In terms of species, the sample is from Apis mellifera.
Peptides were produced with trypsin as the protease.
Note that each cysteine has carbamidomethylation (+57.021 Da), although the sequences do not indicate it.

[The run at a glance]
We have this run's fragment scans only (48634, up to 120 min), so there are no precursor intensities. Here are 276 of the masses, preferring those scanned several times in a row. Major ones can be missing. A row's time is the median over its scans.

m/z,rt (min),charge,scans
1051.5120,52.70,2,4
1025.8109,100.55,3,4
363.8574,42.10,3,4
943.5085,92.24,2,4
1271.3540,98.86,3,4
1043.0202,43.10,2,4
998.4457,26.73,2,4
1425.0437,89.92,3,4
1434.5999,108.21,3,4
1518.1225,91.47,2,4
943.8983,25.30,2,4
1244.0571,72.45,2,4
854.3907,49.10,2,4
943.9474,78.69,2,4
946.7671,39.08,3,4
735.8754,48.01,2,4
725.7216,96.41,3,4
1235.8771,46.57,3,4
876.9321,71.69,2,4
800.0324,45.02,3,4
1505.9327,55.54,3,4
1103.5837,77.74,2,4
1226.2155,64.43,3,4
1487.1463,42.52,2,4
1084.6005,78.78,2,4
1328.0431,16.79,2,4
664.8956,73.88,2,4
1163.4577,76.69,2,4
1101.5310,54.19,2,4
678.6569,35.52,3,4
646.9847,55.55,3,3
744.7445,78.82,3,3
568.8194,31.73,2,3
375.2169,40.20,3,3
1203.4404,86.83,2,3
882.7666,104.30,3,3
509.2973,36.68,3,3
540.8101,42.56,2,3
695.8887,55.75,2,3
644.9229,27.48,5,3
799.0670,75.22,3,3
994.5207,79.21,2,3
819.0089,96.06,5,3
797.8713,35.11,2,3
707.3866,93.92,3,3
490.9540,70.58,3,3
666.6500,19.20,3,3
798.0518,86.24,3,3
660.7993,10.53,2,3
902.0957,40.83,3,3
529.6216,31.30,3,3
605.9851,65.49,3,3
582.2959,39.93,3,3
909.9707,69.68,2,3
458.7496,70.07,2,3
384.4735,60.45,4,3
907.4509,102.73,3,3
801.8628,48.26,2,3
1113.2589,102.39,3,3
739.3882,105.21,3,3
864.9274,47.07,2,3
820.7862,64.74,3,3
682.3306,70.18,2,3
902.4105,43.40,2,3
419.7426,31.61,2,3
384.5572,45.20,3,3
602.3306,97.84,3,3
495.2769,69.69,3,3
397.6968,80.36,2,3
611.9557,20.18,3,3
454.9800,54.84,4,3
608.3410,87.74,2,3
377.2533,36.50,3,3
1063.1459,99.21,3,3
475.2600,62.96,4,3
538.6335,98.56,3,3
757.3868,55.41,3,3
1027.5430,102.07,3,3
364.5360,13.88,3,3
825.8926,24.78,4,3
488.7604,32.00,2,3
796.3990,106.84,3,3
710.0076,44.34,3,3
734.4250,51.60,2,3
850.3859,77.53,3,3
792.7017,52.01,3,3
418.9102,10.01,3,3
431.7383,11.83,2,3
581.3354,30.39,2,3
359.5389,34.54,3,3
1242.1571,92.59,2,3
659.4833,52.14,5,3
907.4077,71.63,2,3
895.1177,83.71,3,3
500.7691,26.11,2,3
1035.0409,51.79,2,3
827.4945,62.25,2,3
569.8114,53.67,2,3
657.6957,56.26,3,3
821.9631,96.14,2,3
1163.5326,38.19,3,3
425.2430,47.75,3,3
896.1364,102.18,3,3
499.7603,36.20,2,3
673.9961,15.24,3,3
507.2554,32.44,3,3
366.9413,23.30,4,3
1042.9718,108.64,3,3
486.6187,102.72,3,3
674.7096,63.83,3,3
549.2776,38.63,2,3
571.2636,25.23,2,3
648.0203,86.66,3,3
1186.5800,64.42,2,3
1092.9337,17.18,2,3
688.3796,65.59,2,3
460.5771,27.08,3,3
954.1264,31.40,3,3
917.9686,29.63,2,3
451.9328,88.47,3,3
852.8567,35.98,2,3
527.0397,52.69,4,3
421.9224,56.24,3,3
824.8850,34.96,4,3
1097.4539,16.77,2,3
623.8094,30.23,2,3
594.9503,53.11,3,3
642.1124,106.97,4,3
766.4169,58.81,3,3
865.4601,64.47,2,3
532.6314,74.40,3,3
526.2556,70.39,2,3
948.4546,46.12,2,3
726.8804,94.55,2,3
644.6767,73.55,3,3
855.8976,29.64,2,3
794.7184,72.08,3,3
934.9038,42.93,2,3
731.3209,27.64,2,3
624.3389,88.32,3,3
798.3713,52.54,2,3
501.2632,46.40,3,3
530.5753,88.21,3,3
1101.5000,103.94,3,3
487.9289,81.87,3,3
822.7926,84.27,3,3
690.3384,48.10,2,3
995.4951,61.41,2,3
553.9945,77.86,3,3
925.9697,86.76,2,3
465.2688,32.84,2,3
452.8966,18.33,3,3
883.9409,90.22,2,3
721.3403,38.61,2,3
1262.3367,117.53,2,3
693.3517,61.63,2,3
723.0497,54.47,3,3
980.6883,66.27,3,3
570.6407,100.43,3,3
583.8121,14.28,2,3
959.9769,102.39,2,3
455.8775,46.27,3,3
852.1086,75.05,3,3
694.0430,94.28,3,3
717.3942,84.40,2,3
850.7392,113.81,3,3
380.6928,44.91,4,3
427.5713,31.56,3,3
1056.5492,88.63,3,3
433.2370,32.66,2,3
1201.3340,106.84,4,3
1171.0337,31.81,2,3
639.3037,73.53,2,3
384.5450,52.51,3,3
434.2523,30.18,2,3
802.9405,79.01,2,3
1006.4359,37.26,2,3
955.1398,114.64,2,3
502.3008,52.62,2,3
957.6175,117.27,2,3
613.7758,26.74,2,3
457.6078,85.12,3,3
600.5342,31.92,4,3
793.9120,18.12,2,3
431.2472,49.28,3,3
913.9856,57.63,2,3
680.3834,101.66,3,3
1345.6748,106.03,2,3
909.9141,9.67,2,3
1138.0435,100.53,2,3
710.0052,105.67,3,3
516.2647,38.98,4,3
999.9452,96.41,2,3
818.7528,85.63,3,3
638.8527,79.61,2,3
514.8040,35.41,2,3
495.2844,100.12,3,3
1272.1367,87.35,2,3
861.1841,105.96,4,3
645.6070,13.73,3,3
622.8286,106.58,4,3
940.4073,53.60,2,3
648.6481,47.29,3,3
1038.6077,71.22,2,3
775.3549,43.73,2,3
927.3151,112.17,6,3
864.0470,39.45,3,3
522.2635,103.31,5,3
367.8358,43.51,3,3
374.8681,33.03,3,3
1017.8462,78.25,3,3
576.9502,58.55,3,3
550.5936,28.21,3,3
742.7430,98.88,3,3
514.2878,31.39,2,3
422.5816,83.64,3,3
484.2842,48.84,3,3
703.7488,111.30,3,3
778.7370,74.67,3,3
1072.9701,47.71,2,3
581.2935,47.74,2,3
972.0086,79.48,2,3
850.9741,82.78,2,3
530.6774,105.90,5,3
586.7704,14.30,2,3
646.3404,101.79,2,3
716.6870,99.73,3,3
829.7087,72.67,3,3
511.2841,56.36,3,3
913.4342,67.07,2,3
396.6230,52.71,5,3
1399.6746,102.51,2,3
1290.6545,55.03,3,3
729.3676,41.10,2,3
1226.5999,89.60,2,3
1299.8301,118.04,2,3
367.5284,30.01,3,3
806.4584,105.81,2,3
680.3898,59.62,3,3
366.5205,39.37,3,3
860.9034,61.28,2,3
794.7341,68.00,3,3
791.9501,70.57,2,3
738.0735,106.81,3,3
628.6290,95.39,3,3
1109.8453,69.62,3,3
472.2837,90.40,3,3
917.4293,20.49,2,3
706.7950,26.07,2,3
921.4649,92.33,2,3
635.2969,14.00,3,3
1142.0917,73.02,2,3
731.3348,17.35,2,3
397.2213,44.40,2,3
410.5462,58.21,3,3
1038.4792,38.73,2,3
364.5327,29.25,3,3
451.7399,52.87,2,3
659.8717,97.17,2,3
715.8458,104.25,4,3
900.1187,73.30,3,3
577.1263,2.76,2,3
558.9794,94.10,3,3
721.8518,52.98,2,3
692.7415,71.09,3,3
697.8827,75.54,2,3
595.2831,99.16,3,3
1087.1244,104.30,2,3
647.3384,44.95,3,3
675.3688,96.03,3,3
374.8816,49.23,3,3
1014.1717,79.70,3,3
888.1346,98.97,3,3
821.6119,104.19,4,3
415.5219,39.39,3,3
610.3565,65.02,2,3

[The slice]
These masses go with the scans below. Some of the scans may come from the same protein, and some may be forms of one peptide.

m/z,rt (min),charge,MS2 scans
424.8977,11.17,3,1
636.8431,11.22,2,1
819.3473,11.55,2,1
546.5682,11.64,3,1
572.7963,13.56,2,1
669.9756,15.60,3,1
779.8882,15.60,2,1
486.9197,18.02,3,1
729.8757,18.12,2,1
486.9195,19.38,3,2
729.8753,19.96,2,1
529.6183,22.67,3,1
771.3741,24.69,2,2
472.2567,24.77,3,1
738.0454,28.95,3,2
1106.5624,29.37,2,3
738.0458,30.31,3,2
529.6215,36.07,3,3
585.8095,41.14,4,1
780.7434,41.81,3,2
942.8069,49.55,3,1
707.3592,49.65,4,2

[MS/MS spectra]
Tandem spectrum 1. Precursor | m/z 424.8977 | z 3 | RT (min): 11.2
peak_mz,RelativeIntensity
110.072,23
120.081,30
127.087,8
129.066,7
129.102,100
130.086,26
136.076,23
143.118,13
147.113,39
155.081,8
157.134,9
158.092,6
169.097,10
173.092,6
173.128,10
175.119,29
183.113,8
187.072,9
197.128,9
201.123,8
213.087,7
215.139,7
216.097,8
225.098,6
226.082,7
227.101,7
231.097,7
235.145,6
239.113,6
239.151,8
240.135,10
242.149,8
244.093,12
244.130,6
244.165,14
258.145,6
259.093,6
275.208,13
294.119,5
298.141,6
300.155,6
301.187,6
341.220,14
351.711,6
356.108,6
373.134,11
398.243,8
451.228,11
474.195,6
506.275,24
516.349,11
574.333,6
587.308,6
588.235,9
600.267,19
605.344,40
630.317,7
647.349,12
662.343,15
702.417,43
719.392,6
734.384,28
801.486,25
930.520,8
What each peak is: 129.102 -> y_1-H2O, 702.417 -> y_6, 147.113 -> y_1, 130.086 -> y_1-NH3, 801.486 -> y_7, 275.208 -> y_2, 516.349 -> y_4, 373.134 -> internal NEE, 930.520 -> y_8, 587.308 -> y_10++, 351.711 -> y_6++, 300.155 -> internal GEL
Candidate peptides: {"VNEEVGELQKK": "99%"}
Protein: Tropomyosin-1 (408414, A0A7M7GLV1)

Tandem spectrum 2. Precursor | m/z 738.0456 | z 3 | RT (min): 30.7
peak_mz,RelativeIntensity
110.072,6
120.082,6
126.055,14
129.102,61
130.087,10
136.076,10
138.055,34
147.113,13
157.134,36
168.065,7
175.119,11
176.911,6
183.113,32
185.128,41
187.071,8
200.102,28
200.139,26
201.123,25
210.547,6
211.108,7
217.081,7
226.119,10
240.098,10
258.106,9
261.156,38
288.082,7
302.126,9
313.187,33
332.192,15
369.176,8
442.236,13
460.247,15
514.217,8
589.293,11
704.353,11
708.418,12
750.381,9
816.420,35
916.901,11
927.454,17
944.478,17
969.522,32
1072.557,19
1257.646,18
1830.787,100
What each peak is: 129.102 -> y_1-H2O, 185.128 -> b_2, 261.156 -> y_2, 157.134 -> a_2, 816.420 -> y_7, 313.187 -> b_3, 1257.646 -> y_11, 944.478 -> y_8, 927.454 -> y_8-NH3, 332.192 -> y_3, 460.247 -> y_4, 147.113 -> y_1, 589.293 -> y_5, 130.087 -> y_1-NH3
Candidate peptides: {"LAQVEGDLEANKQNLEQANK": "99%"}
Protein: Tropomyosin-1 (408414, A0A7M7GLV1)

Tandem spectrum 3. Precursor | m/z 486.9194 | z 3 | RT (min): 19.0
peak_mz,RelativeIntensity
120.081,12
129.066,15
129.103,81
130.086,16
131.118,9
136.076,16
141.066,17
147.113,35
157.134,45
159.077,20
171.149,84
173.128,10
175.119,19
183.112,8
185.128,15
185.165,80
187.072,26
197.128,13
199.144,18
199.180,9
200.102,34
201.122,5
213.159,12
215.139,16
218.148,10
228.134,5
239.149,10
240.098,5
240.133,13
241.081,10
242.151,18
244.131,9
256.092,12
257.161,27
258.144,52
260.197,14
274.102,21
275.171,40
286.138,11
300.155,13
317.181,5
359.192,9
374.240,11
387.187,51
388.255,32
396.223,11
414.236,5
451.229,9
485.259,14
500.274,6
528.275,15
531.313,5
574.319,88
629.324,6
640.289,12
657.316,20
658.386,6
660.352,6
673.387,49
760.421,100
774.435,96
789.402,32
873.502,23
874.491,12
What each peak is: 574.319 -> y_5, 129.103 -> y_1-H2O, 258.144 -> y_2-NH3, 673.387 -> y_6, 275.171 -> y_2, 147.113 -> y_1, 388.255 -> y_3, 257.161 -> y_2-H2O, 187.072 -> b_2, 159.077 -> a_2, 657.316 -> b_6, 130.086 -> y_1-NH3, 528.275 -> b_5, 300.155 -> internal GEL, 640.289 -> b_6-NH3, 396.223 -> b_4-H2O, 286.138 -> internal EVG, 500.274 -> y_4-NH3, 629.324 -> a_6, 414.236 -> b_4
Candidate peptides: {"ADKVNEEVGELQK": "99%"}
Protein: Tropomyosin-1 (408414, A0A7M7GLV1)

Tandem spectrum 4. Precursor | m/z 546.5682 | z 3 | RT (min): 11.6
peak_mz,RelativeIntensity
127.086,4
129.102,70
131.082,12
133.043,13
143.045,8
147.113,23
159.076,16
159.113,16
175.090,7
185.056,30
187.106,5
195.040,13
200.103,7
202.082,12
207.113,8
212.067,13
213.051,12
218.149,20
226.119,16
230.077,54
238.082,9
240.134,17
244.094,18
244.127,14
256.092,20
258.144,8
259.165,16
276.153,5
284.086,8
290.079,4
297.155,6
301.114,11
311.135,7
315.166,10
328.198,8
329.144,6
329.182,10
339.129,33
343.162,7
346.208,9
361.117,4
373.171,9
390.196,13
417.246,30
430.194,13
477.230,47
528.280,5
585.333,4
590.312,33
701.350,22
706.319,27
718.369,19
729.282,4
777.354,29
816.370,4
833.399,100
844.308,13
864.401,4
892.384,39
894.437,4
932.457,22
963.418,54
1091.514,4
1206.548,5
What each peak is: 129.102 -> y_1-H2O, 230.077 -> b_2, 963.418 -> y_9, 892.384 -> y_8, 417.246 -> y_4, 777.354 -> y_7, 706.319 -> y_6, 147.113 -> y_1, 218.149 -> y_2, 430.194 -> internal DKAD, 133.043 -> immonium C(cam), 844.308 -> b_8-NH3, 212.067 -> b_2-H2O, 202.082 -> a_2, 213.051 -> b_2-NH3, 301.114 -> b_3, 329.182 -> y_3-NH3, 315.166 -> internal DKA, 346.208 -> y_3, 284.086 -> b_3-NH3, 328.198 -> y_3-H2O, 311.135 -> internal EAQ-H2O, 329.144 -> internal EAQ, 1206.548 -> y_11, 528.280 -> y_5-H2O, 729.282 -> b_7-NH3, 1091.514 -> y_10, 361.117 -> internal ACE
Candidate peptides: {"DNAMDKADACEAQAK": "99%"}
Protein: Tropomyosin-1 (408414, A0A7M7GLV1)
Probably co-isolated: ASVDQLSNEK/2 at m/z 545.77, with 159.076 -> b_2, 258.144 -> b_3, 276.153 -> y_2, 373.171 -> b_4, 390.196 -> y_3, 477.230 -> y_4, 590.312 -> y_5, 701.350 -> b_7, 718.369 -> y_6, 833.399 -> y_7

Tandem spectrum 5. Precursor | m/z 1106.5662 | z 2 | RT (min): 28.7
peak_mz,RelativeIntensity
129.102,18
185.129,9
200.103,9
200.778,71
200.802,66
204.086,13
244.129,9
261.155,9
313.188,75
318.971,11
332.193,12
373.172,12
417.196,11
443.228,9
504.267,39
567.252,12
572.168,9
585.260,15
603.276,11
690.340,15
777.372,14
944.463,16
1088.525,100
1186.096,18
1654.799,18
The same neutral mass as scan 2, at another charge, but 2 min earlier. The peaks in common include scan 2's b_2, b_3, y_2 and y_3.
What each peak is: 313.188 -> b_3, 1654.799 -> y_15-NH3, 129.102 -> y_1-H2O, 690.340 -> b_13-NH3++, 332.193 -> y_3, 261.155 -> y_2, 443.228 -> y_4-NH3, 244.129 -> y_2-NH3, 185.129 -> b_2
Candidate peptides: {"LAQVEGDLEANKQNLEQANK": "90%"}
Protein: Tropomyosin-1 (408414, A0A7M7GLV1)

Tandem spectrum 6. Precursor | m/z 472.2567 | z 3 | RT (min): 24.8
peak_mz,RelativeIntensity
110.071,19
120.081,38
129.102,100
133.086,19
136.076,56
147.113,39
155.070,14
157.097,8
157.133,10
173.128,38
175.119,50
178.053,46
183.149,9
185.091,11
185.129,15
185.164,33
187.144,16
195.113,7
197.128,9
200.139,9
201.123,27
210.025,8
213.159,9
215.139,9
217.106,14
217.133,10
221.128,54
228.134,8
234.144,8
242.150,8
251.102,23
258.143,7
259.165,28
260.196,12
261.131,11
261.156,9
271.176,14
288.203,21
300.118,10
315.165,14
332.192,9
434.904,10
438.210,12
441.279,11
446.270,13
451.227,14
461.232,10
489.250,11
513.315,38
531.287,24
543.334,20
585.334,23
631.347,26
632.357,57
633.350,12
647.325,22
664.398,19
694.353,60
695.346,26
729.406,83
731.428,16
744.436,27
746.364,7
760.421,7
What each peak is: 129.102 -> y_1-H2O, 147.113 -> y_1, 315.165 -> y_3-NH3, 438.210 -> y_8++, 441.279 -> b_4, 461.232 -> y_4, 332.192 -> y_3, 261.156 -> y_2, 746.364 -> y_7
Candidate peptides: {"KLAQVEGDLEANK": "90%"}
Protein: Tropomyosin-1 (408414, A0A7M7GLV1)

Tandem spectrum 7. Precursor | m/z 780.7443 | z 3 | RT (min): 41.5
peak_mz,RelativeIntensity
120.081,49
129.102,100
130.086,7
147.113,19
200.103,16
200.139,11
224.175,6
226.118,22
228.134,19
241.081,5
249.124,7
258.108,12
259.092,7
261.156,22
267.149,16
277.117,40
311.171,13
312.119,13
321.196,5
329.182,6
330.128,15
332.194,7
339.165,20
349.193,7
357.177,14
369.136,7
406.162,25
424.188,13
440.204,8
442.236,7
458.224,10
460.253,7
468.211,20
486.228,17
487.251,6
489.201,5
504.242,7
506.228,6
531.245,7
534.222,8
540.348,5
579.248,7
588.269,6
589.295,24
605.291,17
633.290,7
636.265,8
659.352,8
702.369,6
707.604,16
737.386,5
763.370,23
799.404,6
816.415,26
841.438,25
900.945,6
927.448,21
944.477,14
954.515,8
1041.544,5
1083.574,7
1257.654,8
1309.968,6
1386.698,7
Relative to scan 2, this peptide measures about 128.10 Da heavier. Recurring here: scan 2's y_1, y_2, y_3, y_4, y_5, y_7, y_8 and y_11.
What each peak is: 129.102 -> y_1-H2O, 816.415 -> y_7, 841.438 -> b_8, 589.295 -> y_5, 261.156 -> y_2, 927.448 -> y_8-NH3, 339.165 -> internal QVE-H2O, 147.113 -> y_1, 357.177 -> internal QVE, 944.477 -> y_8, 954.515 -> b_9, 1257.654 -> y_11, 460.253 -> y_4, 332.194 -> y_3, 1386.698 -> y_12, 1083.574 -> b_10, 130.086 -> y_1-NH3, 799.404 -> y_7-NH3, 900.945 -> y_16++, 702.369 -> y_6, 224.175 -> b_2-H2O, 540.348 -> b_5
Candidate peptides: {"KLAQVEGDLEANKQNLEQANK": "99%"}
Protein: Tropomyosin-1 (408414, A0A7M7GLV1)

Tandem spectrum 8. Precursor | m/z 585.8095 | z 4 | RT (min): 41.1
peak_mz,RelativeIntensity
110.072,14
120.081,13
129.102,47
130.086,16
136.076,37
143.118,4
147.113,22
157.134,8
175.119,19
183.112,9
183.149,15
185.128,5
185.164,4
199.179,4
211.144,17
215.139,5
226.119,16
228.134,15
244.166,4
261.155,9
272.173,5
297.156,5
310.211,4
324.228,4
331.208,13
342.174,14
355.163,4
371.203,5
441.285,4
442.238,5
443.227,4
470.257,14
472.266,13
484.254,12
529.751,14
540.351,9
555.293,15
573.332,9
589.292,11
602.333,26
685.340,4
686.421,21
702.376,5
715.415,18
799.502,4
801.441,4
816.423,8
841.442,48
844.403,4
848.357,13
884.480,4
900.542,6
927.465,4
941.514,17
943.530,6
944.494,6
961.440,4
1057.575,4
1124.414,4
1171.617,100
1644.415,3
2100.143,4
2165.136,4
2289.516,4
Same neutral mass as scan 7, in a different charge state and at about the same time. Shared peaks include that scan's b_5, b_8, y_1, y_2, y_5, y_6, y_7 and y_8.
What each peak is: 841.442 -> b_8, 129.102 -> y_1-H2O, 147.113 -> y_1, 130.086 -> y_1-NH3, 589.292 -> y_5, 261.155 -> y_2, 540.351 -> b_5, 816.423 -> y_7, 944.494 -> y_8, 442.238 -> y_4-H2O, 702.376 -> y_6, 927.465 -> y_8-NH3, 443.227 -> y_4-NH3, 441.285 -> b_4
Candidate peptides: {"KLAQVEGDLEANKQNLEQANK": "90%"}
Protein: Tropomyosin-1 (408414, A0A7M7GLV1)

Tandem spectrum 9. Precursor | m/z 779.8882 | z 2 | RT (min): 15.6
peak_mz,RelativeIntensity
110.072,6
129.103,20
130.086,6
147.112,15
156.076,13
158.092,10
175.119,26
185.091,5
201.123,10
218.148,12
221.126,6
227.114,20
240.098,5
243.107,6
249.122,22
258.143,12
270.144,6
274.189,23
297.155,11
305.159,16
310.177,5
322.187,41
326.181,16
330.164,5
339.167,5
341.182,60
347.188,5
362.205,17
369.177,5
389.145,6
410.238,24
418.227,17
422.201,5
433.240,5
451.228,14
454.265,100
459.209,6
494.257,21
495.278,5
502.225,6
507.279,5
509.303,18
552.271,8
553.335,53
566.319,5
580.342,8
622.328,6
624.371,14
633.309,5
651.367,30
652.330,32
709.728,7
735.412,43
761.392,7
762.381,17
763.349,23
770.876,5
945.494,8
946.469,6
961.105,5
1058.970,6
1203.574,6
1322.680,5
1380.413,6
What each peak is: 129.103 -> y_1-H2O, 147.112 -> y_1, 258.143 -> y_2-H2O, 761.392 -> y_6, 1203.574 -> y_10, 130.086 -> y_1-NH3, 946.469 -> y_8, 243.107 -> b_2, 339.167 -> b_3-NH3, 633.309 -> y_5, 770.876 -> precursor-H2O++
Candidate peptides: {"QNLEQANKDLEEK": "90%"}
Protein: Tropomyosin-1 (408414, A0A7M7GLV1)

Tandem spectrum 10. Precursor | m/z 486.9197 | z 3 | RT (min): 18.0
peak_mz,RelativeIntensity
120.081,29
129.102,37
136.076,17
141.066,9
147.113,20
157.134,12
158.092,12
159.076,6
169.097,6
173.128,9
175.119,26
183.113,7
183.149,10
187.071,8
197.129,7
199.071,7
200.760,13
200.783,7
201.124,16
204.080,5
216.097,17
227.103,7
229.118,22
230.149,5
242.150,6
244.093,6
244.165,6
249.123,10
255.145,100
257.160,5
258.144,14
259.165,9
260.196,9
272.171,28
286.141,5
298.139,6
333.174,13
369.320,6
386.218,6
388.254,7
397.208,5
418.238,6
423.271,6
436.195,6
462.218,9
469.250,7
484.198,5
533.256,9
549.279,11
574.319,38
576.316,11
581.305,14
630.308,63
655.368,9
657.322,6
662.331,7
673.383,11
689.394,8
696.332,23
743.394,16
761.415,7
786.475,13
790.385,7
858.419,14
The same precursor as scan 3. Recurring here: scan 3's b_2, b_6, y_1, y_3, y_5 and y_6.
What each peak is: 574.319 -> y_5, 129.102 -> y_1-H2O, 147.113 -> y_1, 258.144 -> y_2-NH3, 673.383 -> y_6, 187.071 -> b_2, 388.254 -> y_3, 657.322 -> b_6, 298.139 -> b_3-NH3, 159.076 -> a_2, 257.160 -> y_2-H2O, 397.208 -> b_4-NH3
Candidate peptides: {"ADKVNEEVGELQK": "99%"}
Protein: Tropomyosin-1 (408414, A0A7M7GLV1)

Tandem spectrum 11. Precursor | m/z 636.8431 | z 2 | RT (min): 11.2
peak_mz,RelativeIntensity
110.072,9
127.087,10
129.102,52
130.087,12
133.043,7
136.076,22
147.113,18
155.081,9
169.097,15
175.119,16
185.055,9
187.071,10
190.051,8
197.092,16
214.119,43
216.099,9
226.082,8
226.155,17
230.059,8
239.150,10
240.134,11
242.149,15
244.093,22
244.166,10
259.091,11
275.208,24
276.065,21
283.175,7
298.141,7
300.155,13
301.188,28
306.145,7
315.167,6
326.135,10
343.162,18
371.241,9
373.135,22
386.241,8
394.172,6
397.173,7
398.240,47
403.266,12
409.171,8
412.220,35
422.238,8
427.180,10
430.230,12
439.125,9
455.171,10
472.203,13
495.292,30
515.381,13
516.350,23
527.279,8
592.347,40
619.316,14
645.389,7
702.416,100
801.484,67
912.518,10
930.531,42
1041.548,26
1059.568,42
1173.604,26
The same neutral mass as scan 1, at another charge and at about the same time. Shared peaks include scan 1's y_1, y_2, y_4, y_6, y_7 and y_8.
What each peak is: 702.416 -> y_6, 801.484 -> y_7, 129.102 -> y_1-H2O, 214.119 -> b_2, 930.531 -> y_8, 1059.568 -> y_9, 1041.548 -> y_9-H2O, 1173.604 -> y_10, 275.208 -> y_2, 516.350 -> y_4, 373.135 -> internal NEE, 244.093 -> internal NE, 147.113 -> y_1, 343.162 -> b_3, 197.092 -> b_2-NH3, 242.149 -> internal LQ, 300.155 -> internal GEL, 472.203 -> b_4, 403.266 -> y_3, 130.087 -> y_1-NH3, 259.091 -> internal EE, 326.135 -> b_3-NH3, 912.518 -> y_8-H2O, 187.071 -> internal GE, 216.099 -> internal NE-CO, 226.082 -> internal NE-H2O, 386.241 -> y_3-NH3, 645.389 -> y_5, 315.167 -> a_3
Candidate peptides: {"VNEEVGELQKK": "99%"}
Protein: Tropomyosin-1 (408414, A0A7M7GLV1)

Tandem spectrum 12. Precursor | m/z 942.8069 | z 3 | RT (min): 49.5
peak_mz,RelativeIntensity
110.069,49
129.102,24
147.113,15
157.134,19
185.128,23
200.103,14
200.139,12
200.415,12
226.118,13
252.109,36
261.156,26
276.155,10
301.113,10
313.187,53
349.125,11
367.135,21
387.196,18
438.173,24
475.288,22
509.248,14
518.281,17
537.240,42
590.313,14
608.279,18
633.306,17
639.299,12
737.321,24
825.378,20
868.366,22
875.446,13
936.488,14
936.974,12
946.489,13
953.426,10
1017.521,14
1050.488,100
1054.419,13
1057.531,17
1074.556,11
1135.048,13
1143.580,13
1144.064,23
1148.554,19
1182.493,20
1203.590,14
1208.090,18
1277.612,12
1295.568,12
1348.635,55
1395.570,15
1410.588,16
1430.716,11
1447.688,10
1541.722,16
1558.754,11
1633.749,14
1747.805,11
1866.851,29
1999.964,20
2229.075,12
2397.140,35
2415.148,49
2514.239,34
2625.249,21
Compared with scan 5, the neutral mass is about 614.28 Da heavier. The peaks in common include that scan's b_2 and b_3. Shifted by that mass: scan 5's y_2 to 875.446 (y_7 here), y_3 to 946.489 (y_8 here).
What each peak is: 1348.635 -> y_24-NH3++, 313.187 -> b_3, 2415.148 -> y_21, 2397.140 -> y_21-H2O, 2514.239 -> y_22, 129.102 -> y_1-H2O, 185.128 -> b_2, 2625.249 -> y_23-NH3, 157.134 -> a_2, 1208.090 -> y_21++, 518.281 -> y_4, 1057.531 -> y_18++, 633.306 -> y_5, 1541.722 -> y_13-NH3, 147.113 -> y_1, 1203.590 -> y_10, 936.488 -> y_16++, 1135.048 -> y_20-NH3++, 875.446 -> y_7, 946.489 -> y_8, 1143.580 -> y_20++, 2229.075 -> y_19, 1430.716 -> y_12, 1074.556 -> y_9, 1558.754 -> y_13, 276.155 -> y_2
Candidate peptides: {"LAQVEGDLEANKQNLEQANKDLEEK": "99%"}
Protein: Tropomyosin-1 (408414, A0A7M7GLV1)
Probably co-isolated: HNDAVAEMGEQIDTLNK/2 at m/z 942.94, with 252.109 -> b_2, 261.156 -> y_2, 367.135 -> b_3, 438.173 -> b_4, 475.288 -> y_4, 537.240 -> b_5, 590.313 -> y_5, 608.279 -> b_6, 737.321 -> b_7, 868.366 -> b_8, 1017.521 -> y_9, 1054.419 -> b_10, 1148.554 -> y_10, 1295.568 -> b_12, 1410.588 -> b_13, 1747.805 -> y_16

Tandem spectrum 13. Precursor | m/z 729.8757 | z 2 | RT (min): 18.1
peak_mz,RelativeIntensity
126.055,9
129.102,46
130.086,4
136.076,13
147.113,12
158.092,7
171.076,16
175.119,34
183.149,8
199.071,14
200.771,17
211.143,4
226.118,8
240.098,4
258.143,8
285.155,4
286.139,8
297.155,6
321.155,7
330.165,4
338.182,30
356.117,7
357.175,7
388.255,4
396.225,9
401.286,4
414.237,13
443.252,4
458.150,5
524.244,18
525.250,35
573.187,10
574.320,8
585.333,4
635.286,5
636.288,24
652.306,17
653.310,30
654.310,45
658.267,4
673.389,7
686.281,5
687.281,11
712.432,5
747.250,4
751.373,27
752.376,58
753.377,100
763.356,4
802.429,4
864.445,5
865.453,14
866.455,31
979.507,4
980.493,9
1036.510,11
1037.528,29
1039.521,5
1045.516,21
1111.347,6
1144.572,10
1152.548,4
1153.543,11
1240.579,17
Same neutral mass as scan 10, in a different charge state and at about the same time. Recurring here: that scan's y_1, y_3, y_5 and y_6.
What each peak is: 129.102 -> y_1-H2O, 1045.516 -> y_9, 414.237 -> b_4, 147.113 -> y_1, 1144.572 -> y_10, 396.225 -> b_4-H2O, 258.143 -> y_2-NH3, 574.320 -> y_5, 673.389 -> y_6, 297.155 -> b_3-H2O, 130.086 -> y_1-NH3, 388.255 -> y_3, 802.429 -> y_7
Candidate peptides: {"ADKVNEEVGELQK": "90%"}
Protein: Tropomyosin-1 (408414, A0A7M7GLV1)

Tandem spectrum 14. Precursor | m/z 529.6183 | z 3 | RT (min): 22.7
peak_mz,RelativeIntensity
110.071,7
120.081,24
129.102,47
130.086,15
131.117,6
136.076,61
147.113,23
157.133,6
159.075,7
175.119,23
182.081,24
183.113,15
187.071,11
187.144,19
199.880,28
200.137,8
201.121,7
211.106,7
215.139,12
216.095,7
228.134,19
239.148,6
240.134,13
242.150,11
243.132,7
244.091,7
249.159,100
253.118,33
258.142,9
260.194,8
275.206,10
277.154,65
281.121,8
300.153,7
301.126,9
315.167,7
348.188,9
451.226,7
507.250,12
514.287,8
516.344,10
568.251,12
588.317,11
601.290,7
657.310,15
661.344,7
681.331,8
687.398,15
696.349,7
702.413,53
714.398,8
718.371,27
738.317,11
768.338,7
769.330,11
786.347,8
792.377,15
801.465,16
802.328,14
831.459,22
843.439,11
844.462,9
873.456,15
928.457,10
Relative to scan 10, the neutral mass is about 128.10 Da heavier. Shared peaks include that scan's b_2, b_6 and y_1. Moved by the same mass: that scan's y_3 to 516.344 (y_4 here), y_5 to 702.413 (y_6 here).
What each peak is: 702.413 -> y_6, 129.102 -> y_1-H2O, 147.113 -> y_1, 130.086 -> y_1-NH3, 657.310 -> b_6, 769.330 -> b_7-NH3, 187.071 -> b_2, 516.344 -> y_4, 275.206 -> y_2, 768.338 -> b_7-H2O, 315.167 -> b_3, 159.075 -> a_2
Candidate peptides: {"ADKVNEEVGELQKK": "99%"}
Protein: Tropomyosin-1 (408414, A0A7M7GLV1)

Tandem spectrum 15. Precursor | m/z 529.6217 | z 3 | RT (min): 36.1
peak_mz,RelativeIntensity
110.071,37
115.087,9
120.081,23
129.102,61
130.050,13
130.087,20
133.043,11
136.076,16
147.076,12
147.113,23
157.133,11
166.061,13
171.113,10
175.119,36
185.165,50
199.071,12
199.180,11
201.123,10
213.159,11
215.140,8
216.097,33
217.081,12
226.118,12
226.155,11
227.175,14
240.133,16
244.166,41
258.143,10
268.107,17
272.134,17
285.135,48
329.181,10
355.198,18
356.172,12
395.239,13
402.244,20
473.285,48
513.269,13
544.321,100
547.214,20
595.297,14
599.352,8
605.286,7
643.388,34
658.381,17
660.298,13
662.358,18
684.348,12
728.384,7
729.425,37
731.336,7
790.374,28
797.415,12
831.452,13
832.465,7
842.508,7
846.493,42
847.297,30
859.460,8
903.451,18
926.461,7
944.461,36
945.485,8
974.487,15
What each peak is: 544.321 -> y_5, 473.285 -> y_4, 944.461 -> b_9, 175.119 -> y_1, 643.388 -> y_6, 402.244 -> y_3, 272.134 -> y_2-NH3, 513.269 -> b_10-H2O++, 797.415 -> b_8-H2O, 329.181 -> internal LTN, 859.460 -> y_8, 599.352 -> b_6, 926.461 -> b_9-H2O, 728.384 -> b_7
Candidate peptides: {"KALTNAESEVAALNR": "99%"}
Protein: Tropomyosin-1 (408414, A0A7M7GLV1)

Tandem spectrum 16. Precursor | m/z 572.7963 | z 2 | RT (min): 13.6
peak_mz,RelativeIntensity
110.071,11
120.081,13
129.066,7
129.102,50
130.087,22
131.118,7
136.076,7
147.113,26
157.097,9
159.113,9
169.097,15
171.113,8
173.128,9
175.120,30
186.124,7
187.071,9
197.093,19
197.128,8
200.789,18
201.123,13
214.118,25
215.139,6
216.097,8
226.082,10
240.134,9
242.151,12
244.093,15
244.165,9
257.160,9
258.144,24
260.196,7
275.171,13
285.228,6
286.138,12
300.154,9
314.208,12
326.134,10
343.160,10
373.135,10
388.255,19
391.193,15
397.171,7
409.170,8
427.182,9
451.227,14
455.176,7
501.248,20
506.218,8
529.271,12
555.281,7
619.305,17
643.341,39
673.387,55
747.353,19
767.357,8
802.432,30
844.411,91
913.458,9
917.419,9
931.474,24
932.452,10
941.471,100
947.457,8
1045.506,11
Compared with scan 1, this peptide measures about 128.09 Da lighter. Shared peaks include that scan's y_1. Moved by the same mass: scan 1's y_4 to 388.255 (y_3 here), y_7 to 673.387 (y_6 here), y_8 to 802.432 (y_7 here).
What each peak is: 673.387 -> y_6, 129.102 -> y_1-H2O, 802.432 -> y_7, 147.113 -> y_1, 214.118 -> b_2, 931.474 -> y_8, 258.144 -> y_2-NH3, 130.087 -> y_1-NH3, 197.093 -> b_2-NH3, 388.255 -> y_3, 275.171 -> y_2, 286.138 -> internal EVG, 1045.506 -> y_9, 343.160 -> b_3, 373.135 -> internal NEE, 326.134 -> b_3-NH3, 257.160 -> y_2-H2O, 300.154 -> internal GEL, 913.458 -> y_8-H2O, 186.124 -> a_2, 455.176 -> b_4-NH3
Candidate peptides: {"VNEEVGELQK": "99%"}
Protein: Tropomyosin-1 (408414, A0A7M7GLV1)

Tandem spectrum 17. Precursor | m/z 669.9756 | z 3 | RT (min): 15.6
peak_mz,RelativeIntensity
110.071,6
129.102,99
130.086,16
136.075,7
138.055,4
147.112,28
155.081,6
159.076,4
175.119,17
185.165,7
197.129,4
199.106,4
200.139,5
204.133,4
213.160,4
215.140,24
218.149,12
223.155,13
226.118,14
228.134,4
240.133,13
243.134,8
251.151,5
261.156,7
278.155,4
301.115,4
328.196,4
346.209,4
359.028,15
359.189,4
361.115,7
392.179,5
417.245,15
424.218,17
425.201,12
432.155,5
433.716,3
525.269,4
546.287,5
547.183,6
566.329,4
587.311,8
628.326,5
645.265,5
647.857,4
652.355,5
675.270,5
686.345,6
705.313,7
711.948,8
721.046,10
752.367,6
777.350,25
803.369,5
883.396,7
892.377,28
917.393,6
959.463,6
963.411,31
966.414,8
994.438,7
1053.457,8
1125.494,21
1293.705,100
Against scan 4, this peptide measures about 370.22 Da heavier. Shared peaks include that scan's y_1, y_2, y_3, y_4, y_7, y_8 and y_9.
What each peak is: 129.102 -> y_1-H2O, 963.411 -> y_9, 892.377 -> y_8, 147.112 -> y_1, 777.350 -> y_7, 215.140 -> a_2, 130.086 -> y_1-NH3, 417.245 -> y_4, 218.149 -> y_2, 243.134 -> b_2, 361.115 -> internal ACE, 883.396 -> y_16++, 917.393 -> b_8, 546.287 -> y_5, 200.139 -> y_2-H2O, 432.155 -> internal DNAM, 346.209 -> y_3, 301.115 -> internal DNA, 328.196 -> y_3-H2O
Candidate peptides: {"LEKDNAMDKADACEAQAK": "99%"}
Protein: Tropomyosin-1 (408414, A0A7M7GLV1)

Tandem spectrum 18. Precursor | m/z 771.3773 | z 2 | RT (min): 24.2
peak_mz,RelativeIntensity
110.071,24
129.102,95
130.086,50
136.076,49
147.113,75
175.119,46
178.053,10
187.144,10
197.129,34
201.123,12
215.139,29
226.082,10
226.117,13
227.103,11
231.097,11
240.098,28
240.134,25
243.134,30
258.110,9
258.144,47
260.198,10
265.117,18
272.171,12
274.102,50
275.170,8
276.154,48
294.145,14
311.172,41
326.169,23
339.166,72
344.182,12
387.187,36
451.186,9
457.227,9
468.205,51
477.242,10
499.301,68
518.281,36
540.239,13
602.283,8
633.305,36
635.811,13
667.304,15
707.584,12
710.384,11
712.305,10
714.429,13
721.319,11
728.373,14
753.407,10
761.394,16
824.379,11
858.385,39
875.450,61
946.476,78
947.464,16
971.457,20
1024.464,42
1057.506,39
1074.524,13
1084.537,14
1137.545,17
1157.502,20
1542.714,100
Compared with scan 9, this peptide measures about 17.02 Da lighter. The peaks in common include scan 9's y_1, y_5, y_6 and y_8. Moved by the same mass: that scan's b_2 to 226.082.
What each peak is: 129.102 -> y_1-H2O, 946.476 -> y_8, 147.113 -> y_1, 339.166 -> b_3, 875.450 -> y_7, 468.205 -> b_4, 130.086 -> y_1-NH3, 276.154 -> y_2, 258.144 -> y_2-H2O, 1024.464 -> b_9, 311.172 -> a_3, 1057.506 -> y_9-NH3, 633.305 -> y_5, 518.281 -> y_4, 387.187 -> y_3-H2O, 243.134 -> internal LE, 215.139 -> internal LE-CO, 1137.545 -> b_10, 761.394 -> y_6, 667.304 -> b_6, 1074.524 -> y_9, 226.082 -> b_2, 451.186 -> b_4-NH3
Candidate peptides: {"[Gln->pyro-Glu]-QNLEQANKDLEEK": "99%"}
Protein: Tropomyosin-1 (408414, A0A7M7GLV1)

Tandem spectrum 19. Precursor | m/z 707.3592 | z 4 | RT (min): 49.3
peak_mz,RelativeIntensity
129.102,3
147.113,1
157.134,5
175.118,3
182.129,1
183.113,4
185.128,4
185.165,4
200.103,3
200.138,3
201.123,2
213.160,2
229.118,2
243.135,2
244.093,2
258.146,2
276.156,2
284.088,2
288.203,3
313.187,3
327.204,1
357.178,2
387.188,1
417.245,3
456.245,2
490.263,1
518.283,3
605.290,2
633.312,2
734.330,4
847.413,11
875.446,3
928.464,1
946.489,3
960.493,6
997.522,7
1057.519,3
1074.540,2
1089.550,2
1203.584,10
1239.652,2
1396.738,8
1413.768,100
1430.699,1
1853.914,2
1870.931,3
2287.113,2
The same neutral mass as scan 12, at another charge and at about the same time. Recurring here: that scan's y_2, y_4, y_5, y_7, y_8, y_9, y_10 and y_12.
What each peak is: 1203.584 -> y_10, 157.134 -> a_2, 185.128 -> b_2, 518.283 -> y_4, 313.187 -> b_3, 946.489 -> y_8, 129.102 -> y_1-H2O, 875.446 -> y_7, 276.156 -> y_2, 1853.914 -> y_16-H2O, 1074.540 -> y_9, 258.146 -> y_2-H2O, 357.178 -> internal QVE, 633.312 -> y_5, 387.188 -> y_3-H2O, 147.113 -> y_1, 928.464 -> y_8-H2O, 1430.699 -> y_12
Candidate peptides: {"LAQVEGDLEANKQNLEQANKDLEEK": "99%"}
Protein: Tropomyosin-1 (408414, A0A7M7GLV1)

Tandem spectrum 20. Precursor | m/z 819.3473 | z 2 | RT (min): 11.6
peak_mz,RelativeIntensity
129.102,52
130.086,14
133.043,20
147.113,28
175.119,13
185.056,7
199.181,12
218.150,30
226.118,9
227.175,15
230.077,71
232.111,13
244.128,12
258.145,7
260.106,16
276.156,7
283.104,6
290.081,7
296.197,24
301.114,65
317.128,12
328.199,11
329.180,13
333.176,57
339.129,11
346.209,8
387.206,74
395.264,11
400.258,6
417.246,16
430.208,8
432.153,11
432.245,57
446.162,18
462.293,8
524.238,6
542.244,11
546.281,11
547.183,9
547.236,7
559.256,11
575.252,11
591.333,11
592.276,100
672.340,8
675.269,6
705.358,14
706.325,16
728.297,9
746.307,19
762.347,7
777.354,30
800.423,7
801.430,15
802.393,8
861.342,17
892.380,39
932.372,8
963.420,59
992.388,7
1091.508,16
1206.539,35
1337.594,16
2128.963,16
Same neutral mass as scan 4, at another charge and at about the same time. Recurring here: scan 4's y_3, y_4, y_6, y_7, y_8, y_9, y_10 and y_11.
What each peak is: 230.077 -> b_2, 301.114 -> b_3, 963.420 -> y_9, 129.102 -> y_1-H2O, 892.380 -> y_8, 1206.539 -> y_11, 777.354 -> y_7, 218.150 -> y_2, 147.113 -> y_1, 133.043 -> immonium C(cam), 746.307 -> b_7, 861.342 -> b_8, 706.325 -> y_6, 1337.594 -> y_12, 1091.508 -> y_10, 417.246 -> y_4, 130.086 -> y_1-NH3, 329.180 -> y_3-NH3, 317.128 -> internal NAM, 244.128 -> internal DK, 546.281 -> y_5, 328.199 -> y_3-H2O, 432.153 -> b_4, 547.183 -> b_5, 728.297 -> b_7-H2O, 932.372 -> b_9, 346.209 -> y_3, 290.081 -> internal CE, 675.269 -> b_6, 283.104 -> b_3-H2O
Candidate peptides: {"DNAMDKADACEAQAK": "99%"}
Protein: Tropomyosin-1 (408414, A0A7M7GLV1)

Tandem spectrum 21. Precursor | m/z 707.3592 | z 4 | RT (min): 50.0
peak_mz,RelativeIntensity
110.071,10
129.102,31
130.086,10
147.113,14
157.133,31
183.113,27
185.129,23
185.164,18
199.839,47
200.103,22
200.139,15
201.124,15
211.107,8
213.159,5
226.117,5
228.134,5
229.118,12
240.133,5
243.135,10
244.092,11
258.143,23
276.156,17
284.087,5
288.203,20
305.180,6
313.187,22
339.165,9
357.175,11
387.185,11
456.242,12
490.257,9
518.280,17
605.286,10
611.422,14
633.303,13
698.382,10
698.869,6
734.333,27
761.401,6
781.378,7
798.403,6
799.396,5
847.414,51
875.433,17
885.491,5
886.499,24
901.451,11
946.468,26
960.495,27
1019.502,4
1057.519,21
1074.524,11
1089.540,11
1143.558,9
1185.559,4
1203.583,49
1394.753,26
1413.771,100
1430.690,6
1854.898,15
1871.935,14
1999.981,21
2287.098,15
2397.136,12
The same precursor as scan 19. Shared peaks include scan 19's y_2, y_4, y_5, y_7, y_8, y_9, y_10 and y_12.
What each peak is: 1203.583 -> y_10, 129.102 -> y_1-H2O, 157.133 -> a_2, 946.468 -> y_8, 258.143 -> y_2-H2O, 185.129 -> b_2, 313.187 -> b_3, 1057.519 -> y_9-NH3, 276.156 -> y_2, 875.433 -> y_7, 518.280 -> y_4, 1854.898 -> y_16-NH3, 147.113 -> y_1, 1871.935 -> y_16, 633.303 -> y_5, 2397.136 -> y_21-H2O, 357.175 -> internal QVE, 387.185 -> y_3-H2O, 1074.524 -> y_9, 130.086 -> y_1-NH3, 1143.558 -> y_20++, 339.165 -> internal QVE-H2O, 1430.690 -> y_12, 761.401 -> y_6, 698.869 -> b_13++, 1185.559 -> y_10-H2O
Candidate peptides: {"LAQVEGDLEANKQNLEQANKDLEEK": "99%"}
Protein: Tropomyosin-1 (408414, A0A7M7GLV1)

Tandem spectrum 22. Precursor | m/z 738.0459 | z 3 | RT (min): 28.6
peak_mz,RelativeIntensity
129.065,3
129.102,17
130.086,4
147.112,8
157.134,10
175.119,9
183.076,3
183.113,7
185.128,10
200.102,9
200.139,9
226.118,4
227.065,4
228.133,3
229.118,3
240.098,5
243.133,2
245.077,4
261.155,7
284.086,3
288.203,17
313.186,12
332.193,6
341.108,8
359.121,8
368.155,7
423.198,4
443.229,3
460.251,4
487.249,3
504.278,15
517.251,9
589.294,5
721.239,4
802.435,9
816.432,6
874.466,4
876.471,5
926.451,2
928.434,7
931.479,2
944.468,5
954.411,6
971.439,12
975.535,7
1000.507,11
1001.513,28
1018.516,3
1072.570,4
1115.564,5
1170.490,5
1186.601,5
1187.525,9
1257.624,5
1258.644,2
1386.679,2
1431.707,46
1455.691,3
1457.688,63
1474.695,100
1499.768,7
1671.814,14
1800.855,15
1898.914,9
The same precursor as scan 2, but 2 min earlier. The peaks in common include that scan's b_3, y_1, y_2, y_3, y_4, y_5, y_7 and y_8.
What each peak is: 129.102 -> y_1-H2O, 1800.855 -> y_16, 1671.814 -> y_15, 313.186 -> b_3, 157.134 -> a_2, 185.128 -> b_2, 147.112 -> y_1, 1499.768 -> y_13, 261.155 -> y_2, 816.432 -> y_7, 332.193 -> y_3, 944.468 -> y_8, 1186.601 -> y_10, 589.294 -> y_5, 460.251 -> y_4, 130.086 -> y_1-NH3, 1072.570 -> y_9, 443.229 -> y_4-NH3, 926.451 -> y_8-H2O, 1386.679 -> y_12
Candidate peptides: {"LAQVEGDLEANKQNLEQANK": "99%"}
Protein: Tropomyosin-1 (408414, A0A7M7GLV1)

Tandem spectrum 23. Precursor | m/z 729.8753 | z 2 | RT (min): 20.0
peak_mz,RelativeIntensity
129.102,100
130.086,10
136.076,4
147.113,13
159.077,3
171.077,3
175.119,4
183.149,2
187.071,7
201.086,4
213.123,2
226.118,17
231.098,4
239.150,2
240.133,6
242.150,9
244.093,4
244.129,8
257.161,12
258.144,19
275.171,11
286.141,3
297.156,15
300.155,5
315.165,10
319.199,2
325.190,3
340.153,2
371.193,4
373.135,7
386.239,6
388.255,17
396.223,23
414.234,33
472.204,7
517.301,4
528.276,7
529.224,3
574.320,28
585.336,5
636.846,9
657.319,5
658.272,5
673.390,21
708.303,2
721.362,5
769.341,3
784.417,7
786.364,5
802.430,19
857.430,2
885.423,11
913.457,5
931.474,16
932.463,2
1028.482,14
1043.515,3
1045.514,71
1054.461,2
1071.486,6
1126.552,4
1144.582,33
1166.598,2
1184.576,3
The same neutral mass as scan 3, at another charge. Shared peaks include scan 3's b_4, b_5, b_6, y_1, y_2, y_3, y_5 and y_6.
What each peak is: 129.102 -> y_1-H2O, 1045.514 -> y_9, 414.234 -> b_4, 1144.582 -> y_10, 574.320 -> y_5, 396.223 -> b_4-H2O, 673.390 -> y_6, 258.144 -> y_2-NH3, 802.430 -> y_7, 388.255 -> y_3, 931.474 -> y_8, 297.156 -> b_3-H2O, 1028.482 -> y_9-NH3, 147.113 -> y_1, 257.161 -> y_2-H2O, 885.423 -> b_8, 275.171 -> y_2, 315.165 -> b_3, 130.086 -> y_1-NH3, 242.150 -> internal LQ, 636.846 -> y_11++, 244.129 -> internal DK, 187.071 -> b_2, 373.135 -> internal NEE, 528.276 -> b_5, 784.417 -> y_7-H2O, 472.204 -> internal VNEE, 386.239 -> a_4, 1071.486 -> b_10, 657.319 -> b_6, 721.362 -> precursor-NH3++, 786.364 -> b_7, 300.155 -> internal GEL, 913.457 -> y_8-H2O, 517.301 -> y_4, 244.093 -> internal NE, 371.193 -> internal ELQ, 159.077 -> a_2, 286.141 -> internal EVG, 1184.576 -> b_11, 769.341 -> b_7-NH3, 1054.461 -> b_10-NH3, 857.430 -> a_8
Candidate peptides: {"ADKVNEEVGELQK": "99%"}
Protein: Tropomyosin-1 (408414, A0A7M7GLV1)

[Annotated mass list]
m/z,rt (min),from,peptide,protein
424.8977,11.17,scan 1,VNEEVGELQKK,Tropomyosin-1 (A0A7M7GLV1)
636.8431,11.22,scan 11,VNEEVGELQKK,Tropomyosin-1 (A0A7M7GLV1)
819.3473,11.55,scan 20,DNAMDKADACEAQAK,Tropomyosin-1 (A0A7M7GLV1)
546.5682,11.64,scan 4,DNAMDKADACEAQAK,Tropomyosin-1 (A0A7M7GLV1)
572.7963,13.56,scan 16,VNEEVGELQK,Tropomyosin-1 (A0A7M7GLV1)
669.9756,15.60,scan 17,LEKDNAMDKADACEAQAK,Tropomyosin-1 (A0A7M7GLV1)
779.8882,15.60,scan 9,QNLEQANKDLEEK,Tropomyosin-1 (A0A7M7GLV1)
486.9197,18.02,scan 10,ADKVNEEVGELQK,Tropomyosin-1 (A0A7M7GLV1)
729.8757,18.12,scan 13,ADKVNEEVGELQK,Tropomyosin-1 (A0A7M7GLV1)
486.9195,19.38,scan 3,ADKVNEEVGELQK,Tropomyosin-1 (A0A7M7GLV1)
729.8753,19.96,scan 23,ADKVNEEVGELQK,Tropomyosin-1 (A0A7M7GLV1)
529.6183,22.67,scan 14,ADKVNEEVGELQKK,Tropomyosin-1 (A0A7M7GLV1)
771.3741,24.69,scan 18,[Gln->pyro-Glu]-QNLEQANKDLEEK,Tropomyosin-1 (A0A7M7GLV1)
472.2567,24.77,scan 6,KLAQVEGDLEANK,Tropomyosin-1 (A0A7M7GLV1)
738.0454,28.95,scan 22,LAQVEGDLEANKQNLEQANK,Tropomyosin-1 (A0A7M7GLV1)
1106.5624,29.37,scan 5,LAQVEGDLEANKQNLEQANK,Tropomyosin-1 (A0A7M7GLV1)
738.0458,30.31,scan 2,LAQVEGDLEANKQNLEQANK,Tropomyosin-1 (A0A7M7GLV1)
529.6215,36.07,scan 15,KALTNAESEVAALNR,Tropomyosin-1 (A0A7M7GLV1)
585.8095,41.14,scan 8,KLAQVEGDLEANKQNLEQANK,Tropomyosin-1 (A0A7M7GLV1)
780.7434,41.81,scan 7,KLAQVEGDLEANKQNLEQANK,Tropomyosin-1 (A0A7M7GLV1)
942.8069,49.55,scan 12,LAQVEGDLEANKQNLEQANKDLEEK,Tropomyosin-1 (A0A7M7GLV1)
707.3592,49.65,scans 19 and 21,LAQVEGDLEANKQNLEQANKDLEEK,Tropomyosin-1 (A0A7M7GLV1)

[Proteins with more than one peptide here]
- Scans 1, 2, 3, 4, 5, 6, 7, 8, 9, 10, 11, 12, 13, 14, 15, 16, 17, 18, 19, 20, 21, 22 and 23: 12 peptides of Tropomyosin-1 (408414, A0A7M7GLV1). These scans cover residues 13-30, 36-74 and 76-90 of its 284 residues.